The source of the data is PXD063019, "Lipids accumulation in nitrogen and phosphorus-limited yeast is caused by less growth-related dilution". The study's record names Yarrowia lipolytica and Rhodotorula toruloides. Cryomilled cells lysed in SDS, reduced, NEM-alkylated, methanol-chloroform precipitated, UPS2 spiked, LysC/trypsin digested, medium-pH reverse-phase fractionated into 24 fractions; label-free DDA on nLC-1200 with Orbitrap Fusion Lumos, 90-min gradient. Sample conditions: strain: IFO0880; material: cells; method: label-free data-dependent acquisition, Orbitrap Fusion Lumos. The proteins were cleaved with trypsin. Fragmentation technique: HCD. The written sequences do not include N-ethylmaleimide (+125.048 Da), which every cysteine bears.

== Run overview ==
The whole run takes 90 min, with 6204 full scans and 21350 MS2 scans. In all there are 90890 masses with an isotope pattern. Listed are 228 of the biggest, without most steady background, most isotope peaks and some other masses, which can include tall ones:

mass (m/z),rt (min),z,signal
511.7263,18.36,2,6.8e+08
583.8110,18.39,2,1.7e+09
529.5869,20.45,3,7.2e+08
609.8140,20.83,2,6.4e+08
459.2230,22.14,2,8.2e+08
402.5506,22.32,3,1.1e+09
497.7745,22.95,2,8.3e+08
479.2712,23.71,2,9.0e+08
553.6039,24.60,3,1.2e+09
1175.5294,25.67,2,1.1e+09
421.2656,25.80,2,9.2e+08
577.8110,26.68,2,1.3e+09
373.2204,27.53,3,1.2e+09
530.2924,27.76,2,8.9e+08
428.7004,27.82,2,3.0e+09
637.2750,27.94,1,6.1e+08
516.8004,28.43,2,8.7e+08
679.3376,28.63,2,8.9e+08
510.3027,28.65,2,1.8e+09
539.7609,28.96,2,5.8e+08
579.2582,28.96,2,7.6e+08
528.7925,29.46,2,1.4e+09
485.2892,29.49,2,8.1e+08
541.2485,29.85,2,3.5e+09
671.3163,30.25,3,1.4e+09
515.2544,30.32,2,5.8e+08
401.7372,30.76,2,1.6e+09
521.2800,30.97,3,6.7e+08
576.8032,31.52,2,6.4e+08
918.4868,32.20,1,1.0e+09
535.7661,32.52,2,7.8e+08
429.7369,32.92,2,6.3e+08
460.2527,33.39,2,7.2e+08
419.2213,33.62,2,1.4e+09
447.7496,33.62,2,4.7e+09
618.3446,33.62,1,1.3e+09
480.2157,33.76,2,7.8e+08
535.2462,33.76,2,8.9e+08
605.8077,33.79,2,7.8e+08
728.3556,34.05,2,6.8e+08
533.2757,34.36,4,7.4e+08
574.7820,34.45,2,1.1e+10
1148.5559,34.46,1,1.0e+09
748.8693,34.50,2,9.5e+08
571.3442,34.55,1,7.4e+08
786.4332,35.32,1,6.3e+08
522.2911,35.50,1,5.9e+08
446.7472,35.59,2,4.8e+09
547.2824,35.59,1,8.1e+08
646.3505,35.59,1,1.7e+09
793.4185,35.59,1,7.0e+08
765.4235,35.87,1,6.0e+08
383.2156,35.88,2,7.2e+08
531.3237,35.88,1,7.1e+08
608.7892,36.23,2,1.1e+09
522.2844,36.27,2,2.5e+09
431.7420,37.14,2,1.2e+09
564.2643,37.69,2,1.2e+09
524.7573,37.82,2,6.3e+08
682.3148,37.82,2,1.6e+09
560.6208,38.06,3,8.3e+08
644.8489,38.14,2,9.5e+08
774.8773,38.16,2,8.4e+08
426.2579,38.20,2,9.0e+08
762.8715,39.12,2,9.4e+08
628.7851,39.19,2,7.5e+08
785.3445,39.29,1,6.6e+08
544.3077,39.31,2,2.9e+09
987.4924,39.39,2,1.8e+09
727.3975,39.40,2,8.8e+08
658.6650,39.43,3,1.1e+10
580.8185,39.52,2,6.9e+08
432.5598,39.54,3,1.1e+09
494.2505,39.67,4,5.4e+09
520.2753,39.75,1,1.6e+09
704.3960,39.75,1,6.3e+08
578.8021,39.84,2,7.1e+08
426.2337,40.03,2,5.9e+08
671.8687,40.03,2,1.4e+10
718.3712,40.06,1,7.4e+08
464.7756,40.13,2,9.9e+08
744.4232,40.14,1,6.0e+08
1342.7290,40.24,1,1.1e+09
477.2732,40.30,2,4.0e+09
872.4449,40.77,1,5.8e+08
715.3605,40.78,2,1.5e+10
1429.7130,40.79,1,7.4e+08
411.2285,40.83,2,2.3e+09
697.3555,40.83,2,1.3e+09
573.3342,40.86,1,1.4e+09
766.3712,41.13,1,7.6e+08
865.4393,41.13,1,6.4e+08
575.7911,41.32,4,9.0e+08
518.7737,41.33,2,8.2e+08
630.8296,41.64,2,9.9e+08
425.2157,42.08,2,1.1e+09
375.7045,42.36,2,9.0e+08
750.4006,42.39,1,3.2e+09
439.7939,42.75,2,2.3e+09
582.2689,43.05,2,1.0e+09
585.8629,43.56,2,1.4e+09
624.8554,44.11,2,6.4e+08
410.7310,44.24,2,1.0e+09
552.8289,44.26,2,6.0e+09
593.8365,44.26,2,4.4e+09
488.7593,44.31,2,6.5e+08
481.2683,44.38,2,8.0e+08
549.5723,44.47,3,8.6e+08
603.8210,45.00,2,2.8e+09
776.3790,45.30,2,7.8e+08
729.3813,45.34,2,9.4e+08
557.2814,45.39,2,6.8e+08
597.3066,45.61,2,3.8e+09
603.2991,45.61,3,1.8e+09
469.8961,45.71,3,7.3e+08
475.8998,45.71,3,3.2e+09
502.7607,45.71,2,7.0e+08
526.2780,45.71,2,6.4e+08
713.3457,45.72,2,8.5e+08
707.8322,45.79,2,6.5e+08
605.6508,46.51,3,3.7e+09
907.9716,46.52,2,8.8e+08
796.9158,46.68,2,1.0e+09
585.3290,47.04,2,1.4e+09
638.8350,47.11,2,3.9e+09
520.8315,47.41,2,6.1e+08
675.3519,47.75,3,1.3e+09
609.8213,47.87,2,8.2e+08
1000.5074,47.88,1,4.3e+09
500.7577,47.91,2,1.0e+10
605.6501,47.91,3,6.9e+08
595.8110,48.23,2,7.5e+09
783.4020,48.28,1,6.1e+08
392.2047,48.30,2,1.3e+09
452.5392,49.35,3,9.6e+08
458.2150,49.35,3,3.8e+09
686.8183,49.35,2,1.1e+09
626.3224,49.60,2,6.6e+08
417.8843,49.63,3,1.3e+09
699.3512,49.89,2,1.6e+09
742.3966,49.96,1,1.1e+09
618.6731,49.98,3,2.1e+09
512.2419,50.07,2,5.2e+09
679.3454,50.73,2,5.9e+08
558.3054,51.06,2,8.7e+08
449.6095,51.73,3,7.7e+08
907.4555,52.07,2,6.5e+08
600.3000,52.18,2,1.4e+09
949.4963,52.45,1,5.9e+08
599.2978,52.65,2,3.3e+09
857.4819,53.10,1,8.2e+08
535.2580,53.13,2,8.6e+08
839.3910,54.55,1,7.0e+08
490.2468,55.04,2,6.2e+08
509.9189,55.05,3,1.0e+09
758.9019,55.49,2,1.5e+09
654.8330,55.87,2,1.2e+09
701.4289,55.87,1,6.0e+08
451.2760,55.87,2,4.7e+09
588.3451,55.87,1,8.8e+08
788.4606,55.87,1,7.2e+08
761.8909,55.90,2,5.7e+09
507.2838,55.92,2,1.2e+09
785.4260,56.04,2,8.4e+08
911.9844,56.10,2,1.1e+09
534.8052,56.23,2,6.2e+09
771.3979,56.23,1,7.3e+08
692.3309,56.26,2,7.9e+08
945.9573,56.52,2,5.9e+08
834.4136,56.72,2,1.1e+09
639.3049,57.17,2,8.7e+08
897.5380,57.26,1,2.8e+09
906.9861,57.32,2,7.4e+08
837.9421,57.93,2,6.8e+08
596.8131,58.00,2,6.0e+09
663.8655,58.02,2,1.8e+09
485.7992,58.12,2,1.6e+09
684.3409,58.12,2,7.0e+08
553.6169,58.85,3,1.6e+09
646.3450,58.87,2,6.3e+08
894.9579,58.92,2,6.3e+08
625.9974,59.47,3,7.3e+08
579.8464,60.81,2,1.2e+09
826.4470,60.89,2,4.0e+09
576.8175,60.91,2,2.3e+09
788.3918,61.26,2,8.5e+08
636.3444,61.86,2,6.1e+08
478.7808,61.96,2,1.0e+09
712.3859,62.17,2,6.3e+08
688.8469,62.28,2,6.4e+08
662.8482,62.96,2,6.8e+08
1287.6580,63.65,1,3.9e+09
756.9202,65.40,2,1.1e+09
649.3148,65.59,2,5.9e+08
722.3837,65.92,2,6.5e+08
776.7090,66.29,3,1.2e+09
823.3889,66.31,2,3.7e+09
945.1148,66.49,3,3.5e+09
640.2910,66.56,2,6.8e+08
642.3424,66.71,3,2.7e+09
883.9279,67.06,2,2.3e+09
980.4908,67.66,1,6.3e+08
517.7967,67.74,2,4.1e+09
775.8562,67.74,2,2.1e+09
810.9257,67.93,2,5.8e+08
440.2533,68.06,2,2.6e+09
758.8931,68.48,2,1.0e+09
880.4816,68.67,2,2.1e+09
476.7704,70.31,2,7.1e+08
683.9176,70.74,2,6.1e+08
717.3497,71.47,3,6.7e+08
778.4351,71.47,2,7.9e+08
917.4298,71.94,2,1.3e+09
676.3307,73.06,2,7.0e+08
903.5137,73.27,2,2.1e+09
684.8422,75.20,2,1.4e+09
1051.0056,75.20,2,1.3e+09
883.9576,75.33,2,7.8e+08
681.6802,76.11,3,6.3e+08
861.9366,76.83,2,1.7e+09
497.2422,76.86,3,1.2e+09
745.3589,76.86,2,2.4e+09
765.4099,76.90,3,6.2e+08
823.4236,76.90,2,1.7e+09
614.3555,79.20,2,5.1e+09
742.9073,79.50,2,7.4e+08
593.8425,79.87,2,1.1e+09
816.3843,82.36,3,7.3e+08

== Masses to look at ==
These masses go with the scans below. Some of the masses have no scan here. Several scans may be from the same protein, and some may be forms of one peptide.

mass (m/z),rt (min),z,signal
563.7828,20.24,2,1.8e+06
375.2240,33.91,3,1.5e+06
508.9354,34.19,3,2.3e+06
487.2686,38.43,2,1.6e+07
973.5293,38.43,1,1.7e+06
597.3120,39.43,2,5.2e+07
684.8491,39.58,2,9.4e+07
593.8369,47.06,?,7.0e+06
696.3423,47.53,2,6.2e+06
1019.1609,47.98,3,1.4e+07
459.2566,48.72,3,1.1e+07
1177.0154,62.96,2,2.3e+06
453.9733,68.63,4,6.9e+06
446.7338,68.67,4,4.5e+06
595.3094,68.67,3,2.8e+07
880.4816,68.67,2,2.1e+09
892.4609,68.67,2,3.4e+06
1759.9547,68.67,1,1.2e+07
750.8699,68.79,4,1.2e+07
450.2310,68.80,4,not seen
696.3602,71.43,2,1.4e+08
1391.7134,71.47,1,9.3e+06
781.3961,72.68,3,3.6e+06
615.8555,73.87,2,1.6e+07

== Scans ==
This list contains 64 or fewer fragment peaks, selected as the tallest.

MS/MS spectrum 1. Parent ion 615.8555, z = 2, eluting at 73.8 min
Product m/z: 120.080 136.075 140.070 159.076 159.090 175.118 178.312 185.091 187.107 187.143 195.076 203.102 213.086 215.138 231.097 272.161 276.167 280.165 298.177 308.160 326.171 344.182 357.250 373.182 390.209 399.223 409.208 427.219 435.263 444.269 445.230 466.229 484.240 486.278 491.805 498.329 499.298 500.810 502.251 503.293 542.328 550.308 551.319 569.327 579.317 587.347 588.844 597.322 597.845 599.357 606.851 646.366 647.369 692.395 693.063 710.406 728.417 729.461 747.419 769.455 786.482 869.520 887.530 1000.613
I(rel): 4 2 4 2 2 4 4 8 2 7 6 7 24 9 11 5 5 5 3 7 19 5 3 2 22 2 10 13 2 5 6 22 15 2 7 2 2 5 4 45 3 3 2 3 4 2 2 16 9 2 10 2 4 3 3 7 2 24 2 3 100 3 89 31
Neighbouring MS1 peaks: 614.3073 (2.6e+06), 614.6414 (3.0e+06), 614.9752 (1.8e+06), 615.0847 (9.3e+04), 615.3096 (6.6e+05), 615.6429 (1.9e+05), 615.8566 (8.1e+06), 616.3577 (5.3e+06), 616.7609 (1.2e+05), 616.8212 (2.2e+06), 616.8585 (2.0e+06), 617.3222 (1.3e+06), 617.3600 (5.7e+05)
Annotated peaks:
m/z 159.076: internal-TG
m/z 175.118: y1
m/z 187.143: internal-TL-CO
m/z 203.102: a2
m/z 213.086: b2-H2O
m/z 215.138: internal-TL
m/z 231.097: b2
m/z 272.161: internal-LTG
m/z 276.167: y2
m/z 326.171: b3-H2O
m/z 344.182: b3
m/z 373.182: y3-NH3
m/z 390.209: y3
m/z 427.219: b4-H2O
m/z 435.263: y8-H2O++
m/z 444.269: y8++
m/z 445.230: b4
m/z 484.240: b5-H2O
m/z 491.805: y9-H2O++
m/z 500.810: y9++
m/z 502.251: b5
m/z 503.293: y4
m/z 542.328: y10-H2O++
m/z 597.322: b6-H2O
m/z 606.851: p-H2O++
m/z 710.406: b7-H2O
m/z 728.417: b7
m/z 729.461: y6
m/z 769.455: y7-NH3
m/z 786.482: y7
m/z 869.520: y8-H2O
m/z 887.530: y8
m/z 1000.613: y9
Possible identities:
1. ETLTGLLLNTR (confidence 0.99)

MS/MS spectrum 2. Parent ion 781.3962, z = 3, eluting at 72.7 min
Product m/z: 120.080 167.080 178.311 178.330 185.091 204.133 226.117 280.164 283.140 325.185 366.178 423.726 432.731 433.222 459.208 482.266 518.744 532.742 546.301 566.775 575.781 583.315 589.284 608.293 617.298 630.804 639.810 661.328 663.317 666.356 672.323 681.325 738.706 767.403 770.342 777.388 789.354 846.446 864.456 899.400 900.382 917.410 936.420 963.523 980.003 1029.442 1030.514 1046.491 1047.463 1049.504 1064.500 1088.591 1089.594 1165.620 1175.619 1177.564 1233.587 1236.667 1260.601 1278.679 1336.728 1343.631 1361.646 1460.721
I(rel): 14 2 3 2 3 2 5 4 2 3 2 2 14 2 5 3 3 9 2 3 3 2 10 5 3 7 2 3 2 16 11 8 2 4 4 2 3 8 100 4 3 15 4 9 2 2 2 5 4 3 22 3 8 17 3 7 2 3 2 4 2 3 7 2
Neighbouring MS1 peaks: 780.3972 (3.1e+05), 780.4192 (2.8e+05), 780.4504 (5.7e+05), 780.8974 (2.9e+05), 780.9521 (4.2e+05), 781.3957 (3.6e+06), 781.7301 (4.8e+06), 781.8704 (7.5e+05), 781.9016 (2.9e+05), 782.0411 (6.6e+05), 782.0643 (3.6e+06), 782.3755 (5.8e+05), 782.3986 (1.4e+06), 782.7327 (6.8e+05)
Annotated peaks:
m/z 120.080: imm F
m/z 204.133: y2
m/z 226.117: b3
m/z 283.140: b4
m/z 366.178: b5-H2O
m/z 423.726: y8-H2O++
m/z 432.731: y8++
m/z 433.222: internal-PTPH
m/z 482.266: y9++
m/z 546.301: internal-PTPHL
m/z 583.315: y11++
m/z 661.328: internal-PTPHLD
m/z 666.356: y6
m/z 738.706: y21+++
m/z 767.403: y7
m/z 770.342: b9
m/z 846.446: y8-H2O
m/z 864.456: y8
m/z 899.400: b10-H2O
m/z 900.382: b10-NH3
m/z 917.410: b10
m/z 963.523: y9
m/z 980.003: y18++
m/z 1165.620: y11
m/z 1177.564: b12
m/z 1260.601: b13-H2O
m/z 1361.646: b14-H2O
m/z 1460.721: b15-H2O
Possible identities:
1. AGPGTNGSQFFITTVPTPHLDGK (confidence 0.99)

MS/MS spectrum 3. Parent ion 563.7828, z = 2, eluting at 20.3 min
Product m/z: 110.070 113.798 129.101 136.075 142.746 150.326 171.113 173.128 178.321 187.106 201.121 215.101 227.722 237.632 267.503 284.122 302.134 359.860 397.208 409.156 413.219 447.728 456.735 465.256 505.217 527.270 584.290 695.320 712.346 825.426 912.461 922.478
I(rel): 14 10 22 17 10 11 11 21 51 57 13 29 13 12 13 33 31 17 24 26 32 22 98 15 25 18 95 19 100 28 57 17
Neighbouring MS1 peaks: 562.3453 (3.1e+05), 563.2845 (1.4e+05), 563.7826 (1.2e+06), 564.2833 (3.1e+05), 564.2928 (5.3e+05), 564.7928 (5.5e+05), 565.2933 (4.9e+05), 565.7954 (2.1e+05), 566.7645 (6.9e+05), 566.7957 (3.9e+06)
Annotated peaks:
m/z 110.070: imm H
m/z 173.128: internal-SI-CO
m/z 187.106: a2
m/z 201.121: internal-SI
m/z 215.101: b2
m/z 284.122: b3-H2O
m/z 302.134: b3
m/z 397.208: b4-H2O
m/z 413.219: y8++
m/z 447.728: y9-H2O++
m/z 456.735: y9++
m/z 527.270: y5
m/z 584.290: y6
m/z 695.320: y7-NH3
m/z 712.346: y7
m/z 825.426: y8
m/z 912.461: y9
Possible identities:
1. DVSIQGHSAGR (confidence 0.99)

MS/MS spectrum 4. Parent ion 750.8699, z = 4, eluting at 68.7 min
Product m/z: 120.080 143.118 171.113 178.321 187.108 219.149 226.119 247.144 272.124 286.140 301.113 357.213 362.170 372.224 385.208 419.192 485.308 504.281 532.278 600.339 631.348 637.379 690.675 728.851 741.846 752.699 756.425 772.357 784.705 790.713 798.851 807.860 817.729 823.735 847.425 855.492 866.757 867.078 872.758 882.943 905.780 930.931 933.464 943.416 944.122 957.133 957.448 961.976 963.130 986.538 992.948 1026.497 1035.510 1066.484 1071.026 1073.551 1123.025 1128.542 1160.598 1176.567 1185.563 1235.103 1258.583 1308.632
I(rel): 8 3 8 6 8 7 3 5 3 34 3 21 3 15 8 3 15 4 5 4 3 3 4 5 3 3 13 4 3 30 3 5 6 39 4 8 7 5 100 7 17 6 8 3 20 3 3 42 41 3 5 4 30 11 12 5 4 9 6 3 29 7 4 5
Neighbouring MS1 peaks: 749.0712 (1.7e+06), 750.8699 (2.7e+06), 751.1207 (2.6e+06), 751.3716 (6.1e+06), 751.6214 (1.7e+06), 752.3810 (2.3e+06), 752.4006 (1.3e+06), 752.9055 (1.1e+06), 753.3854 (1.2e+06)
Annotated peaks:
m/z 120.080: imm F
m/z 143.118: a2
m/z 171.113: b2
m/z 219.149: internal-VF-CO
m/z 226.119: internal-PQ
m/z 247.144: internal-VF
m/z 272.124: internal-GDV
m/z 286.140: b3
m/z 301.113: internal-NDA
m/z 357.213: a4
m/z 362.170: internal-DVF
m/z 372.224: y3
m/z 385.208: b4
m/z 419.192: internal-GDVF
m/z 485.308: y4
m/z 504.281: a5
m/z 532.278: b5
m/z 600.339: y5
m/z 631.348: b6
m/z 690.675: y19+++
m/z 752.699: y21+++
m/z 756.425: y7
m/z 790.713: y22+++
m/z 823.735: y23+++
m/z 847.425: y15++
m/z 855.492: y8
m/z 872.758: y24+++
m/z 882.943: y16++
m/z 905.780: y25+++
m/z 933.464: y17++
m/z 944.122: y26+++
m/z 961.976: y18++
m/z 963.130: y27+++
m/z 986.538: y9
m/z 1026.497: y19-H2O++
m/z 1035.510: y19++
m/z 1071.026: y20++
m/z 1123.025: b21++
m/z 1128.542: y21++
m/z 1160.598: y11
m/z 1176.567: y22-H2O++
m/z 1185.563: y22++
m/z 1235.103: y23++
m/z 1258.583: b24++
m/z 1308.632: y24++
Possible identities:
1. LGDVFVNDAFGTAH(+15.99)RAH(+15.99)SSMVGVDLPQK (confidence 0.70)

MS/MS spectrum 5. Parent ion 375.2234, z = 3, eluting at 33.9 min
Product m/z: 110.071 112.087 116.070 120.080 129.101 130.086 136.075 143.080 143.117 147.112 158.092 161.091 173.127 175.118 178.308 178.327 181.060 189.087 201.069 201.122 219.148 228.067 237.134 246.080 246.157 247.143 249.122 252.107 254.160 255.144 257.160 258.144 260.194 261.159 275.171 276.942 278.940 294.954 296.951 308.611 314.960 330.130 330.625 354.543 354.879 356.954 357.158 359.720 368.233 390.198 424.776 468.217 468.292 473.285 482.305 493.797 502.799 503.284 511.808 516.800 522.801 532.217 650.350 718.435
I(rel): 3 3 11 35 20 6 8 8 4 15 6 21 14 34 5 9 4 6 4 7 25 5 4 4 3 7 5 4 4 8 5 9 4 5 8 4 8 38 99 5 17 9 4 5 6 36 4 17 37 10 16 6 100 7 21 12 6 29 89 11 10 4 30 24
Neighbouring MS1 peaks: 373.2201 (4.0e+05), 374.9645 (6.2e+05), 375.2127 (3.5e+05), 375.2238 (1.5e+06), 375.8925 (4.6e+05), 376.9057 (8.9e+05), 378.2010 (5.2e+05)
Annotated peaks:
m/z 112.087: imm R-NH3
m/z 158.092: y1-NH3
m/z 161.091: a2
m/z 175.118: y1
m/z 189.087: b2
m/z 254.160: y2-H2O
m/z 255.144: y2-NH3
m/z 359.720: y6-NH3++
m/z 368.233: y6++
m/z 424.776: y7++
m/z 468.292: y8++
m/z 482.305: y4
m/z 502.799: y9-H2O++
m/z 511.808: y9++
m/z 718.435: y6-NH3
Possible identities:
1. TSSLPRPLPR (confidence 0.98)

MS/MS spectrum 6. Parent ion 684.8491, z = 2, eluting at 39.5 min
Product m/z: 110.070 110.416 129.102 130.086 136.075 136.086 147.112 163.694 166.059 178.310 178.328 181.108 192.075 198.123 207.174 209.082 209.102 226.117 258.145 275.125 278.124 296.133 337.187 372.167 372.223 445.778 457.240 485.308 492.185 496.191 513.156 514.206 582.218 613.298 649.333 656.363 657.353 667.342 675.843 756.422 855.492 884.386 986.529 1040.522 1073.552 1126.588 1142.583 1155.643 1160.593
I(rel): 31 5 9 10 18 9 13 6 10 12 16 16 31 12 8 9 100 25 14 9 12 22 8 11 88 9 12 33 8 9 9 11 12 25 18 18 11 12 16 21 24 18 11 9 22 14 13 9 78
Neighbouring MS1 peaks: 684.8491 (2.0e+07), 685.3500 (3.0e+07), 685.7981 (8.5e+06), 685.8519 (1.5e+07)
Annotated peaks:
m/z 110.070: imm H
m/z 129.102: y1-H2O
m/z 130.086: y1-NH3
m/z 147.112: y1
m/z 181.108: a2
m/z 198.123: internal-PQ-CO
m/z 209.102: b2
m/z 226.117: internal-PQ
m/z 258.145: y2-NH3
m/z 278.124: b3-H2O
m/z 296.133: b3
m/z 372.223: y3
m/z 485.308: y4
m/z 496.191: b5-H2O
m/z 514.206: b5
m/z 649.333: y12++
m/z 675.843: p-H2O++
m/z 756.422: y7
m/z 855.492: y8
m/z 884.386: b9
m/z 986.529: y9
m/z 1073.552: y10
m/z 1142.583: y11-H2O
m/z 1160.593: y11
Possible identities:
1. AHSSMVGVDLPQK (confidence 0.99)

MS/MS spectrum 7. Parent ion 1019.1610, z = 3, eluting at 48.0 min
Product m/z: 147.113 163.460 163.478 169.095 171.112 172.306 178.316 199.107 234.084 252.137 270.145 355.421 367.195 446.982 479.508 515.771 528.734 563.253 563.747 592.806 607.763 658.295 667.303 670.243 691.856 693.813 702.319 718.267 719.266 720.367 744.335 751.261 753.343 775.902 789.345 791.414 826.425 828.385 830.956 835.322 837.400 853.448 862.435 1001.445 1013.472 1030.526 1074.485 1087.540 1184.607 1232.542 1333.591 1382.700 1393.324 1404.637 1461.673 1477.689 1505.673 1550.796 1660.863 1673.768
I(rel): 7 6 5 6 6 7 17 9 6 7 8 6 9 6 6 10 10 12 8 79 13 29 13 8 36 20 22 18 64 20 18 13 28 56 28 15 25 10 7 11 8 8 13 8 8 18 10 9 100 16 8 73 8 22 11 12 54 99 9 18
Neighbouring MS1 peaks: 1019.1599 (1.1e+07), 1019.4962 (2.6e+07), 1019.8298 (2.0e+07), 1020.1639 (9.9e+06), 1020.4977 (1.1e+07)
Annotated peaks:
m/z 147.113: y1
m/z 169.095: internal-PA
m/z 171.112: internal-TP-CO
m/z 199.107: internal-TP
m/z 270.145: internal-ATP
m/z 367.195: internal-TPAP
m/z 515.771: y12++
m/z 528.734: b11-H2O++
m/z 592.806: y14++
m/z 607.763: b13-H2O++
m/z 658.295: b14-H2O++
m/z 667.303: b14++
m/z 691.856: y16++
m/z 693.813: b15-H2O++
m/z 702.319: b7
m/z 720.367: y8
m/z 744.335: b16-H2O++
m/z 753.343: b16++
m/z 775.902: y18++
m/z 789.345: b8
m/z 791.414: y9
m/z 826.425: y19++
m/z 828.385: b18-H2O++
m/z 837.400: b18++
m/z 862.435: y10
m/z 1013.472: b22++
m/z 1030.526: y12
m/z 1074.485: b11
m/z 1087.540: y13
m/z 1184.607: y14
m/z 1232.542: b13
m/z 1333.591: b14
m/z 1382.700: y16
m/z 1404.637: b15
m/z 1477.689: a16
m/z 1505.673: b16
m/z 1550.796: y18
m/z 1673.768: b18
Possible identities:
1. RSSAANDSPSTSATATPAPTPGPAAAGGALSGMK (confidence 0.90)

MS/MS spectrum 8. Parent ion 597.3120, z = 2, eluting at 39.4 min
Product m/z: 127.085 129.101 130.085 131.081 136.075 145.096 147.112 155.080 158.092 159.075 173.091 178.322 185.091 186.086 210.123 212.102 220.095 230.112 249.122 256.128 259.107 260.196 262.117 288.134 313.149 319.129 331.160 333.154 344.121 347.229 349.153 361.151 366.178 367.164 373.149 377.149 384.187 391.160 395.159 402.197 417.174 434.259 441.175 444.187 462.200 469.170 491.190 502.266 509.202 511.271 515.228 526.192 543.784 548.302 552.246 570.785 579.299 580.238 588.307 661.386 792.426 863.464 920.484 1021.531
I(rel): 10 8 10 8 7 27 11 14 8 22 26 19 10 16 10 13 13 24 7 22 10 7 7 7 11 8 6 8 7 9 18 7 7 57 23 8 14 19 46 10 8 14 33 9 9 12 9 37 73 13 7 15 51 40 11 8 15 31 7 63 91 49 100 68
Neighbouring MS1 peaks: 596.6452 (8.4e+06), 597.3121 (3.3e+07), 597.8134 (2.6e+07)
Annotated peaks:
m/z 129.101: y1-H2O
m/z 130.085: y1-NH3
m/z 131.081: internal-TG-CO
m/z 145.096: a2
m/z 147.112: y1
m/z 155.080: b2-H2O
m/z 159.075: internal-TG
m/z 173.091: b2
m/z 212.102: internal-TGA-H2O
m/z 230.112: internal-TGA
m/z 256.128: b3-H2O
m/z 260.196: y2
m/z 313.149: b4-H2O
m/z 331.160: b4
m/z 347.229: y3
m/z 361.151: internal-TGAM
m/z 384.187: b5-H2O
m/z 402.197: b5
m/z 434.259: y4
m/z 502.266: y10-H2O++
m/z 511.271: y10++
m/z 515.228: b6-H2O
m/z 548.302: y5
m/z 588.307: p-H2O++
m/z 661.386: y6
m/z 792.426: y7
m/z 863.464: y8
m/z 920.484: y9
m/z 1021.531: y10
Possible identities:
1. ATTGAMLNSSLK (confidence 0.99)

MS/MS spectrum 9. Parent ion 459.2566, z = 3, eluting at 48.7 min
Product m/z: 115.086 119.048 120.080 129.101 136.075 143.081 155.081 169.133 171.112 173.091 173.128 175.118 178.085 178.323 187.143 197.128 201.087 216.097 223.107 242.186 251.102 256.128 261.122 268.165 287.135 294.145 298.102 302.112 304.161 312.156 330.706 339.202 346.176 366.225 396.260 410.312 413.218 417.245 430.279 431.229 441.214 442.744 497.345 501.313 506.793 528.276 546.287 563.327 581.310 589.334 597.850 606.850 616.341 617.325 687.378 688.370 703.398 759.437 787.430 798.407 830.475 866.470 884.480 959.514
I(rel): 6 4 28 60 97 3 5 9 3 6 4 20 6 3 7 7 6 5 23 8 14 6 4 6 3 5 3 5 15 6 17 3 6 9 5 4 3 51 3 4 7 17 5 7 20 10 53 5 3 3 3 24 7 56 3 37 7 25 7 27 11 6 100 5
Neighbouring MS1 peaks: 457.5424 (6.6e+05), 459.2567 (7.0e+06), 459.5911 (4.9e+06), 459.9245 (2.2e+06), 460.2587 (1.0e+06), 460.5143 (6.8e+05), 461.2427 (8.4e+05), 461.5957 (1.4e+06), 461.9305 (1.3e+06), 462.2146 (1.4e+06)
Annotated peaks:
m/z 115.086: internal-AA-CO
m/z 136.075: imm Y
m/z 143.081: internal-AA
m/z 169.133: internal-PV-CO
m/z 171.112: internal-VA
m/z 173.091: internal-AE-CO
m/z 175.118: y1
m/z 197.128: internal-PV
m/z 201.087: internal-AE
m/z 223.107: a2
m/z 242.186: internal-LK
m/z 251.102: b2
m/z 268.165: internal-PVA
m/z 287.135: y2-NH3
m/z 304.161: y2
m/z 339.202: internal-PVAA
m/z 346.176: b3-H2O
m/z 396.260: internal-KPVA
m/z 417.245: y3
m/z 442.744: y8++
m/z 506.793: y9++
m/z 528.276: y4-H2O
m/z 546.287: y4
m/z 589.334: b5
m/z 597.850: y11-H2O++
m/z 606.850: y11++
m/z 617.325: y5
m/z 759.437: b7
m/z 787.430: y7
m/z 830.475: b8
m/z 866.470: y8-H2O
m/z 884.480: y8
m/z 959.514: b9
Possible identities:
1. YSLKPVAAELER (confidence 0.99)

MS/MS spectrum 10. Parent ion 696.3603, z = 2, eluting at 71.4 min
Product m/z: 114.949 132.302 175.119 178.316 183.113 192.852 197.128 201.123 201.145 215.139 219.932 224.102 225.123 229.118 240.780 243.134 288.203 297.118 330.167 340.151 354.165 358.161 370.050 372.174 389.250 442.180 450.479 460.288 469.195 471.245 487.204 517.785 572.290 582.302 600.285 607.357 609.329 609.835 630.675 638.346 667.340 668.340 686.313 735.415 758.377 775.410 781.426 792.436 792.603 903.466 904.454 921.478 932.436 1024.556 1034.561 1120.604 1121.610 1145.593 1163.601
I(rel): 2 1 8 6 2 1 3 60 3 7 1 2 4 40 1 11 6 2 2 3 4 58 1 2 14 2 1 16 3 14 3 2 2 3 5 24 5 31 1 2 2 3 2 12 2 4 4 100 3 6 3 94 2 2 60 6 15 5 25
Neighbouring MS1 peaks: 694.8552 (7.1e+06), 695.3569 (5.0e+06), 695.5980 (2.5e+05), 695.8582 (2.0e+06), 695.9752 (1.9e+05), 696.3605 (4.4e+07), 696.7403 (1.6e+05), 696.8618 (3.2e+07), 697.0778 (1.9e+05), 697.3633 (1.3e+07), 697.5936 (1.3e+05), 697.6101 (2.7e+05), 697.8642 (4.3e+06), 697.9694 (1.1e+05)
Annotated peaks:
m/z 175.119: y1
m/z 197.128: internal-TL-H2O
m/z 201.123: a2
m/z 215.139: internal-TL
m/z 225.123: internal-LE-H2O
m/z 229.118: b2
m/z 243.134: internal-LE
m/z 288.203: y2
m/z 330.167: a3
m/z 340.151: b3-H2O
m/z 354.165: internal-ELE-H2O
m/z 358.161: b3
m/z 372.174: internal-ELE
m/z 389.250: y3
m/z 460.288: y4
m/z 471.245: b4
m/z 517.785: y9++
m/z 572.290: a5
m/z 582.302: y10++
m/z 600.285: b5
m/z 607.357: y5
m/z 735.415: y6
m/z 775.410: y7-NH3
m/z 792.436: y7
m/z 903.466: y8-H2O
m/z 904.454: y8-NH3
m/z 921.478: y8
m/z 932.436: b8
m/z 1034.561: y9
m/z 1145.593: y10-H2O
m/z 1163.601: y10
Possible identities:
1. DLELEGQFATLR (confidence 0.99)

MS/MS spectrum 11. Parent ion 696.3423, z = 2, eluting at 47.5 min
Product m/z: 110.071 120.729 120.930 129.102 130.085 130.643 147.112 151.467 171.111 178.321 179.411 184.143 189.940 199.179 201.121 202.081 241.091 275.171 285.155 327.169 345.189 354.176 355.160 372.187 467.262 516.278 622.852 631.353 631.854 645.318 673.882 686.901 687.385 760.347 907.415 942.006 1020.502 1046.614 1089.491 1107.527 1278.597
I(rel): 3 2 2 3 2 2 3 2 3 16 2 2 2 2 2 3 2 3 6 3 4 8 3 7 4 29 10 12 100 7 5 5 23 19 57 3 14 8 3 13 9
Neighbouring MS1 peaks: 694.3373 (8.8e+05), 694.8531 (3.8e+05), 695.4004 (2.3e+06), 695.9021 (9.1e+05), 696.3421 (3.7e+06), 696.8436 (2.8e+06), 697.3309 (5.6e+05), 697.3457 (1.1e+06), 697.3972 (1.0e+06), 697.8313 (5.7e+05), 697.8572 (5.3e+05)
Annotated peaks:
m/z 129.102: y1-H2O
m/z 130.085: y1-NH3
m/z 147.112: y1
m/z 171.111: b2
m/z 201.121: internal-SL
m/z 202.081: internal-NS
m/z 275.171: y2
m/z 285.155: b3
m/z 354.176: b4-H2O
m/z 355.160: b4-NH3
m/z 372.187: b4
m/z 467.262: b5-H2O
m/z 516.278: y5
m/z 645.318: y6
m/z 760.347: y7
m/z 907.415: y8
m/z 1020.502: y9
m/z 1107.527: y10
m/z 1278.597: y12
Possible identities:
1. IGNSLFDEPGSQK (confidence 0.99)

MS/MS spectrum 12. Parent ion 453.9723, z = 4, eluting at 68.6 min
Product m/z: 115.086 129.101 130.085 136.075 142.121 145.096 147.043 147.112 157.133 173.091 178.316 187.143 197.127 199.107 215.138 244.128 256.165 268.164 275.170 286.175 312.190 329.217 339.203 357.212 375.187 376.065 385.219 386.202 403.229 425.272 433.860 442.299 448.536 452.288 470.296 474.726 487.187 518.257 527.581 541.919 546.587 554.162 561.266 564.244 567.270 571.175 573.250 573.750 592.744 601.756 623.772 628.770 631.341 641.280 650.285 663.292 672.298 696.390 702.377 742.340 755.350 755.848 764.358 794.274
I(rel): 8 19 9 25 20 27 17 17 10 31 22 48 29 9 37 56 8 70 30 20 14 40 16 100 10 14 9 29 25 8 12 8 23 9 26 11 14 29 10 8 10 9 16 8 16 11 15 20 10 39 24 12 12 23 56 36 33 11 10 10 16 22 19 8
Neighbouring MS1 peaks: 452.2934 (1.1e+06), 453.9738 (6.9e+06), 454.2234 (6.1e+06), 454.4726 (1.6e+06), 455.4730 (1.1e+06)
Annotated peaks: no assignments
Possible identities: unidentified

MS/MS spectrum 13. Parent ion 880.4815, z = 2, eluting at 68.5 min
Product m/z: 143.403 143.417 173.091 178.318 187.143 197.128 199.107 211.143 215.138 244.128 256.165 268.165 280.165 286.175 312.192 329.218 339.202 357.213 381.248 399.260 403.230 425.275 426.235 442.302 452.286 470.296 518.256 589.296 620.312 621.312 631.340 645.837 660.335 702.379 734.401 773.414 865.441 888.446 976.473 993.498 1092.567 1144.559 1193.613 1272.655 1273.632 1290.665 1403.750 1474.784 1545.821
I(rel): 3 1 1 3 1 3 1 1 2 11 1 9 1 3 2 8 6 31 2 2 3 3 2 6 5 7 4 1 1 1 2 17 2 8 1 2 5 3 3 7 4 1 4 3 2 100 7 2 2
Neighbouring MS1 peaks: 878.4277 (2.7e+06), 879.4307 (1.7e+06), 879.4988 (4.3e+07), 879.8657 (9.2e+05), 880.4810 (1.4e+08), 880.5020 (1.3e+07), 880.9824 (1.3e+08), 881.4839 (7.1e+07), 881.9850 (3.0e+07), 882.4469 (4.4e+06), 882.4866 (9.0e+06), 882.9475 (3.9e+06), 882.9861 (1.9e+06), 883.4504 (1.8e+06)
Annotated peaks:
m/z 173.091: internal-TA
m/z 187.143: a2
m/z 197.128: b2-H2O
m/z 199.107: internal-PT
m/z 211.143: internal-LP
m/z 215.138: b2
m/z 244.128: internal-TAA
m/z 256.165: internal-AAL
m/z 268.165: b3-H2O
m/z 286.175: b3
m/z 312.192: internal-LPT
m/z 329.218: a4
m/z 339.202: b4-H2O
m/z 357.213: b4
m/z 403.230: y4
m/z 426.235: internal-PTVQ
m/z 442.302: a5
m/z 452.286: b5-H2O
m/z 470.296: b5
m/z 518.256: y5
m/z 589.296: internal-PTVQY
m/z 631.340: y6
m/z 645.837: y12++
m/z 660.335: internal-PTVQYA
m/z 702.379: y7
m/z 773.414: y15++
m/z 865.441: y8
m/z 976.473: y9-NH3
m/z 993.498: y9
m/z 1092.567: y10
m/z 1193.613: y11
m/z 1272.655: y12-H2O
m/z 1273.632: y12-NH3
m/z 1290.665: y12
m/z 1403.750: y13
m/z 1474.784: y14
m/z 1545.821: y15
Possible identities:
1. ITAALPTVQYAIDQGAK (confidence 0.99)

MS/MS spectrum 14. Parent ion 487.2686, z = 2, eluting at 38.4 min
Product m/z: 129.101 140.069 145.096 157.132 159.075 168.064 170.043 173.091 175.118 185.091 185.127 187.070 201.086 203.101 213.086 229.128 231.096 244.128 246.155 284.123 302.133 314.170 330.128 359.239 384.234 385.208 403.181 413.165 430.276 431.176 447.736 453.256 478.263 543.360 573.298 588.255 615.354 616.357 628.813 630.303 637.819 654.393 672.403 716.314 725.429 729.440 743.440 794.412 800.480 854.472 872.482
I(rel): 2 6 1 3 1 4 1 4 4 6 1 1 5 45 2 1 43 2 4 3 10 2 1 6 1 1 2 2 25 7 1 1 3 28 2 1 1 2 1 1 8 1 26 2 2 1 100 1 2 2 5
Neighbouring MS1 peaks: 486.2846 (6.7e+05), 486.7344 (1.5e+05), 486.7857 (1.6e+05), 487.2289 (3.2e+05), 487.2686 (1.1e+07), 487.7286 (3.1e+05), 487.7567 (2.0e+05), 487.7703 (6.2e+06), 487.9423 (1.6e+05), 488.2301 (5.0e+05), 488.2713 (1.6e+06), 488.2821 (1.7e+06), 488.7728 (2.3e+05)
Annotated peaks:
m/z 157.132: internal-IA-CO
m/z 173.091: internal-EA-CO
m/z 175.118: y1
m/z 185.127: internal-IA
m/z 201.086: internal-EA
m/z 203.101: a2
m/z 213.086: b2-H2O
m/z 229.128: y2-NH3
m/z 231.096: b2
m/z 246.155: y2
m/z 284.123: b3-H2O
m/z 302.133: b3
m/z 314.170: internal-AEI
m/z 330.128: internal-EAE
m/z 359.239: y3
m/z 385.208: internal-AEIA
m/z 403.181: a4
m/z 413.165: b4-H2O
m/z 430.276: y4
m/z 431.176: b4
m/z 478.263: p-H2O++
m/z 543.360: y5
m/z 654.393: y6-H2O
m/z 672.403: y6
m/z 725.429: y7-H2O
m/z 743.440: y7
m/z 854.472: y8-H2O
m/z 872.482: y8
Possible identities:
1. TEAEIALAR (confidence 0.99)

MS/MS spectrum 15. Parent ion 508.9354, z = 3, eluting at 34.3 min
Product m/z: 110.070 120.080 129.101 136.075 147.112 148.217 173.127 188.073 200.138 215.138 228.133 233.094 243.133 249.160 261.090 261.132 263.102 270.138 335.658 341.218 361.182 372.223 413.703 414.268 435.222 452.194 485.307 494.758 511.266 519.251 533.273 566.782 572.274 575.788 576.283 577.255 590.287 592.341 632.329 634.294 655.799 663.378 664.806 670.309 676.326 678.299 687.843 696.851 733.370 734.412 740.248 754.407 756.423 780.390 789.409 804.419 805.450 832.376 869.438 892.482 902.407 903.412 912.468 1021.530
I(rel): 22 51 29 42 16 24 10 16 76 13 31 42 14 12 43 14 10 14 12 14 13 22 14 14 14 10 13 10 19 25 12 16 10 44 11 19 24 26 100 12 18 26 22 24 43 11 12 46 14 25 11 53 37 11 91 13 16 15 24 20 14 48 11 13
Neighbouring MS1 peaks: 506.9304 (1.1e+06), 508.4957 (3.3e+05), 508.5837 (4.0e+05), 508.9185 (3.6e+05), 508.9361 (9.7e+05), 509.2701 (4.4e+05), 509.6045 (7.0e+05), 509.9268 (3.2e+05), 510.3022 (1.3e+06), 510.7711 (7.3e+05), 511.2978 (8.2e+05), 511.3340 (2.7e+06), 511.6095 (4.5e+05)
Relative to scan 6, the neutral mass is about 156.10 Da heavier. Shared peaks include that scan's y1, y3, y4 and y7. Moved by the same mass: that scan's b5 to 670.309 (b6 here).
Annotated peaks:
m/z 110.070: imm H
m/z 129.101: y1-H2O
m/z 147.112: y1
m/z 261.132: b5-H2O++
m/z 270.138: b5++
m/z 335.658: b6++
m/z 372.223: y3
m/z 413.703: b8++
m/z 485.307: y4
m/z 670.309: b6
m/z 756.423: y7
Possible identities:
1. RAHSSMVGVDLPQK (confidence 0.90)

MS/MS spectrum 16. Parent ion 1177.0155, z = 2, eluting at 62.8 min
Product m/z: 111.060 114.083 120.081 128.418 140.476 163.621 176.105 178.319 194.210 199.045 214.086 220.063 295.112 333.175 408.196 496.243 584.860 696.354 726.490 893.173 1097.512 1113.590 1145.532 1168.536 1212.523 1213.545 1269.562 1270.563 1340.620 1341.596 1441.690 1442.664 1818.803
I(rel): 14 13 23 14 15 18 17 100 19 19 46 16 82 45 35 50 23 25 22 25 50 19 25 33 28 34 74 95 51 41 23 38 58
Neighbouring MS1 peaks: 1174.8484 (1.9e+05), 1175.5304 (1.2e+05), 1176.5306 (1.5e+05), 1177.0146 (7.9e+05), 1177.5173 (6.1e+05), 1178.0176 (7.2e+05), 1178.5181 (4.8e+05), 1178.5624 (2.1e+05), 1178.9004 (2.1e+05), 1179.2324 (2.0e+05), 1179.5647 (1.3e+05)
Annotated peaks:
m/z 120.081: imm F
m/z 295.112: b2
m/z 333.175: y3
m/z 408.196: b3
m/z 496.243: y4
m/z 696.354: y6
m/z 1097.512: y11
m/z 1212.523: y12
m/z 1269.562: y13
m/z 1270.563: y13 13C
m/z 1340.620: y14
Possible identities:
1. FM(+15.99)IQGGDFTAGN(+0.98)GTGGESIYGEK (confidence 0.90)

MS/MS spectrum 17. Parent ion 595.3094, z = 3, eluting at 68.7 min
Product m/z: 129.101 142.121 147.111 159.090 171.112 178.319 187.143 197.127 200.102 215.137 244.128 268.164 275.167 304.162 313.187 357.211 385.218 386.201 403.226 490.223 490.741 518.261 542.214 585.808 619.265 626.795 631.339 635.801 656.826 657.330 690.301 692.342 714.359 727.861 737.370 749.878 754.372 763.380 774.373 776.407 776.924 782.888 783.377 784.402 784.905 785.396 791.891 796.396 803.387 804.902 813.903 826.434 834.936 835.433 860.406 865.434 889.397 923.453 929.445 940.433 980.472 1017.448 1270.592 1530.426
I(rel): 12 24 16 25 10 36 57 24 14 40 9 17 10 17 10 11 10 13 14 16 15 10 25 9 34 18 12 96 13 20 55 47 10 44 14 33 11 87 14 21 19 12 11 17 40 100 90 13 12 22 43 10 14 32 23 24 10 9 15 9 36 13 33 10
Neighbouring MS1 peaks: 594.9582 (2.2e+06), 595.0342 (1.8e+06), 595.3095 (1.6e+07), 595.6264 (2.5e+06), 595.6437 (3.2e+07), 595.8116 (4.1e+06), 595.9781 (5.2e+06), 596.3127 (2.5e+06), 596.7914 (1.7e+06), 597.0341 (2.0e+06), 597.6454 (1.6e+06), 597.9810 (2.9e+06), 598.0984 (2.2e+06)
Compared with scan 13, this peptide measures about 23.96 Da heavier. Shared peaks include that scan's b2, b4 and y4. Moved by the same mass, divided by the ion's charge: that scan's y5 to 542.214, y8 to 889.397, y9 to 1017.448, y15++ to 785.396.
Annotated peaks:
m/z 129.101: y1-H2O
m/z 147.111: y1
m/z 187.143: a2
m/z 197.127: b2-H2O
m/z 215.137: b2
m/z 244.128: internal-TAA
m/z 268.164: b3-H2O
m/z 275.167: y3
m/z 357.211: b4
m/z 385.218: y4-H2O
m/z 386.201: y4-NH3
m/z 403.226: y4
m/z 542.214: y5
m/z 714.359: y13++
m/z 749.878: y14++
m/z 785.396: y15++
m/z 889.397: y8
m/z 1017.448: y9
Possible identities:
1. ITAALPTVQYAIDQGAK, carrying an aluminium ion in place of three protons (+23.958 Da) at an undetermined site (confidence 0.90)

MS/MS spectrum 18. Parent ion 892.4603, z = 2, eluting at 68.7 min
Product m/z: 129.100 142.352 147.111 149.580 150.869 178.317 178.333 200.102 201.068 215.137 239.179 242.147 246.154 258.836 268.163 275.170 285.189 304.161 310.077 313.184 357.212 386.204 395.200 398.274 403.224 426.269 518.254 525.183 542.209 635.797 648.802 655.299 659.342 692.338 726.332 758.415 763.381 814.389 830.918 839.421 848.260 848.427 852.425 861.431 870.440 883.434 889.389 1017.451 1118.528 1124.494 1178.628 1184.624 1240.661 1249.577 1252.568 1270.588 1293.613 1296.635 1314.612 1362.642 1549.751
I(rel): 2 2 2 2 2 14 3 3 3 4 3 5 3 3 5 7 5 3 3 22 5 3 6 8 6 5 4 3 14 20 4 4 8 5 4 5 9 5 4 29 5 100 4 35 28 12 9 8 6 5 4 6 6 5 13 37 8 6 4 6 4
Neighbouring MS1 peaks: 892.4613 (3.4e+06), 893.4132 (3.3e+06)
The same neutral mass as scan 17, at another charge and at about the same time. Shared peaks include that scan's b2, b4, y1, y3, y4, y5, y8 and y9.
Annotated peaks:
m/z 129.100: y1-H2O
m/z 147.111: y1
m/z 215.137: b2
m/z 268.163: b3-H2O
m/z 275.170: y3
m/z 357.212: b4
m/z 386.204: y4-NH3
m/z 403.224: y4
m/z 525.183: y5-NH3
m/z 542.209: y5
m/z 648.802: y12-H2O++
m/z 655.299: y6
m/z 726.332: y7
m/z 883.434: p-H2O++
m/z 889.389: y8
m/z 1017.451: y9
m/z 1296.635: y12-H2O
m/z 1314.612: y12
m/z 1549.751: b15-NH3
Possible identities:
1. ITAALPTVQYAIDQGAK plus an aluminium ion in place of three protons (+23.958 Da), site not determined (confidence 0.90)

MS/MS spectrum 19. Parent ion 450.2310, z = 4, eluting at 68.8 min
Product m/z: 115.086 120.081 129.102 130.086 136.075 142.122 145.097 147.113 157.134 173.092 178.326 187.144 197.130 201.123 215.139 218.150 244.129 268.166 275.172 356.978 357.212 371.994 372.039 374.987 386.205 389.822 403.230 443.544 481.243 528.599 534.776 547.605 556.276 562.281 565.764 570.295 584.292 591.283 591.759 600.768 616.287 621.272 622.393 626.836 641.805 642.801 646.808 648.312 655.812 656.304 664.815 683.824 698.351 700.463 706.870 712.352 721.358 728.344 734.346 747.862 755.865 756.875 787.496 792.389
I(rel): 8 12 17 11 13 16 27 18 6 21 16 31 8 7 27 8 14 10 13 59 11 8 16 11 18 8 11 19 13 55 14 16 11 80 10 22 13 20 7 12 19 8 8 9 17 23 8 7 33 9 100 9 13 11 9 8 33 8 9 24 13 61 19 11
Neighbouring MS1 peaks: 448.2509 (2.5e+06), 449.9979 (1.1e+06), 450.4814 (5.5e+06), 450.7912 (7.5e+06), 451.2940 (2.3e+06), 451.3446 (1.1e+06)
Against scan 13, the neutral mass is about 37.95 Da heavier. The peaks in common include scan 13's b2, b4 and y4. Moved by the same mass, divided by the ion's charge: that scan's y12++ to 664.815, y15++ to 792.389.
Annotated peaks:
m/z 129.102: y1-H2O
m/z 130.086: y1-NH3
m/z 136.075: imm Y
m/z 145.097: internal-TA-CO
m/z 147.113: y1
m/z 173.092: internal-TA
m/z 187.144: a2
m/z 197.130: b2-H2O
m/z 201.123: y2-NH3
m/z 215.139: b2
m/z 218.150: y2
m/z 244.129: internal-TAA
m/z 268.166: b3-H2O
m/z 275.172: y3
m/z 357.212: b4
m/z 386.205: y4-NH3
m/z 403.230: y4
m/z 565.764: y10++
m/z 616.287: y11++
m/z 655.812: y12-H2O++
m/z 656.304: y12-NH3++
m/z 664.815: y12++
m/z 712.352: y13-H2O++
m/z 721.358: y13++
m/z 747.862: y14-H2O++
m/z 756.875: y14++
m/z 792.389: y15++
Possible identities:
1. ITAALPTVQYAIDQGAK + a calcium ion in place of two protons (+37.947 Da) (site open) (confidence 0.90)

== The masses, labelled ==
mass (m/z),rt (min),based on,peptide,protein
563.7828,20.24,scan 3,DVSIQGHSAGR,peptidylprolyl isomerase (A0A0K3C6W1)
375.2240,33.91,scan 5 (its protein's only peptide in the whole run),TSSLPRPLPR,FGENESH: predicted gene_2.678 protein (A0A0K3C9V0) (rests on one peptide)
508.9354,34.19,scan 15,RAHSSMVGVDLPQK,Phosphoglycerate kinase (A0A061BI85)
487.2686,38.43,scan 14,TEAEIALAR,PAPA-1-like conserved region domain protein (A0A511KLY4)
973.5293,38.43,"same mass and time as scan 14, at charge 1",TEAEIALAR,PAPA-1-like conserved region domain protein (A0A511KLY4)
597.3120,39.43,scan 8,ATTGAMLNSSLK,GTP binding protein (A0A2T0AE97)
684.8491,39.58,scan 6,AHSSMVGVDLPQK,Phosphoglycerate kinase (A0A061BI85)
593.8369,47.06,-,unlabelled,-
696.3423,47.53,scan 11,IGNSLFDEPGSQK,Phosphoglycerate kinase (A0A061BI85)
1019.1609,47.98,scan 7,RSSAANDSPSTSATATPAPTPGPAAAGGALSGMK,PAPA-1-like conserved region domain protein (A0A511KLY4)
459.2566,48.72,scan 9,YSLKPVAAELER,Phosphoglycerate kinase (A0A061BI85)
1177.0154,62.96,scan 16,FM(+15.99)IQGGDFTAGN(+0.98)GTGGESIYGEK,peptidylprolyl isomerase (A0A0K3C6W1)
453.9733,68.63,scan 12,unlabelled,-
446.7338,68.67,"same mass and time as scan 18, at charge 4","ITAALPTVQYAIDQGAK, carrying an aluminium ion in place of three protons (+23.958 Da) at an undetermined site",Phosphoglycerate kinase (A0A061BI85)
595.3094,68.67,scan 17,"ITAALPTVQYAIDQGAK plus an aluminium ion in place of three protons (+23.958 Da), site not determined",Phosphoglycerate kinase (A0A061BI85)
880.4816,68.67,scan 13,ITAALPTVQYAIDQGAK,Phosphoglycerate kinase (A0A061BI85)
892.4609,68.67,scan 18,ITAALPTVQYAIDQGAK + an aluminium ion in place of three protons (+23.958 Da) (site open),Phosphoglycerate kinase (A0A061BI85)
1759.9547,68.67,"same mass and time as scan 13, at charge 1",ITAALPTVQYAIDQGAK,Phosphoglycerate kinase (A0A061BI85)
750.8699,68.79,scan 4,LGDVFVNDAFGTAH(+15.99)RAH(+15.99)SSMVGVDLPQK (uncertain),"Phosphoglycerate kinase (A0A061BI85), if the peptide is right"
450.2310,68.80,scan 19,ITAALPTVQYAIDQGAK with a calcium ion in place of two protons (+37.947 Da); the site is not settled,Phosphoglycerate kinase (A0A061BI85)
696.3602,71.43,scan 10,DLELEGQFATLR,peptidylprolyl isomerase (A0A0K3C6W1)
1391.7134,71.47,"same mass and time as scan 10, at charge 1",DLELEGQFATLR,peptidylprolyl isomerase (A0A0K3C6W1)
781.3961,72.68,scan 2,AGPGTNGSQFFITTVPTPHLDGK,peptidylprolyl isomerase (A0A0K3C6W1)
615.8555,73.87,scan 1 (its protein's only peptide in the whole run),ETLTGLLLNTR,Acyltransferase (A0A2T0AEC2) (rests on one peptide)

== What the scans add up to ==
- Scans 2, 3, 10 and 16: 4 peptides of peptidylprolyl isomerase (FGENESH: predicted gene_1.61, A0A0K3C6W1). These scans cover residues 9-19, 67-89, 110-132 and 248-259 of its 374 residues.
- Scans 6, 9, 11, 13, 15, 17, 18 and 19: 5 peptides of Phosphoglycerate kinase (FGENESH: predicted gene_8.31, A0A061BI85). These scans cover residues 43-59, 78-89, 174-187 and 256-268 of its 421 residues. Scan 4 may belong here too.
- Scans 7 and 14: 2 peptides of PAPA-1-like conserved region domain protein (Rt10032_c12g4913, A0A511KLY4). These scans cover residues 162-195 and 364-372 of its 758 residues.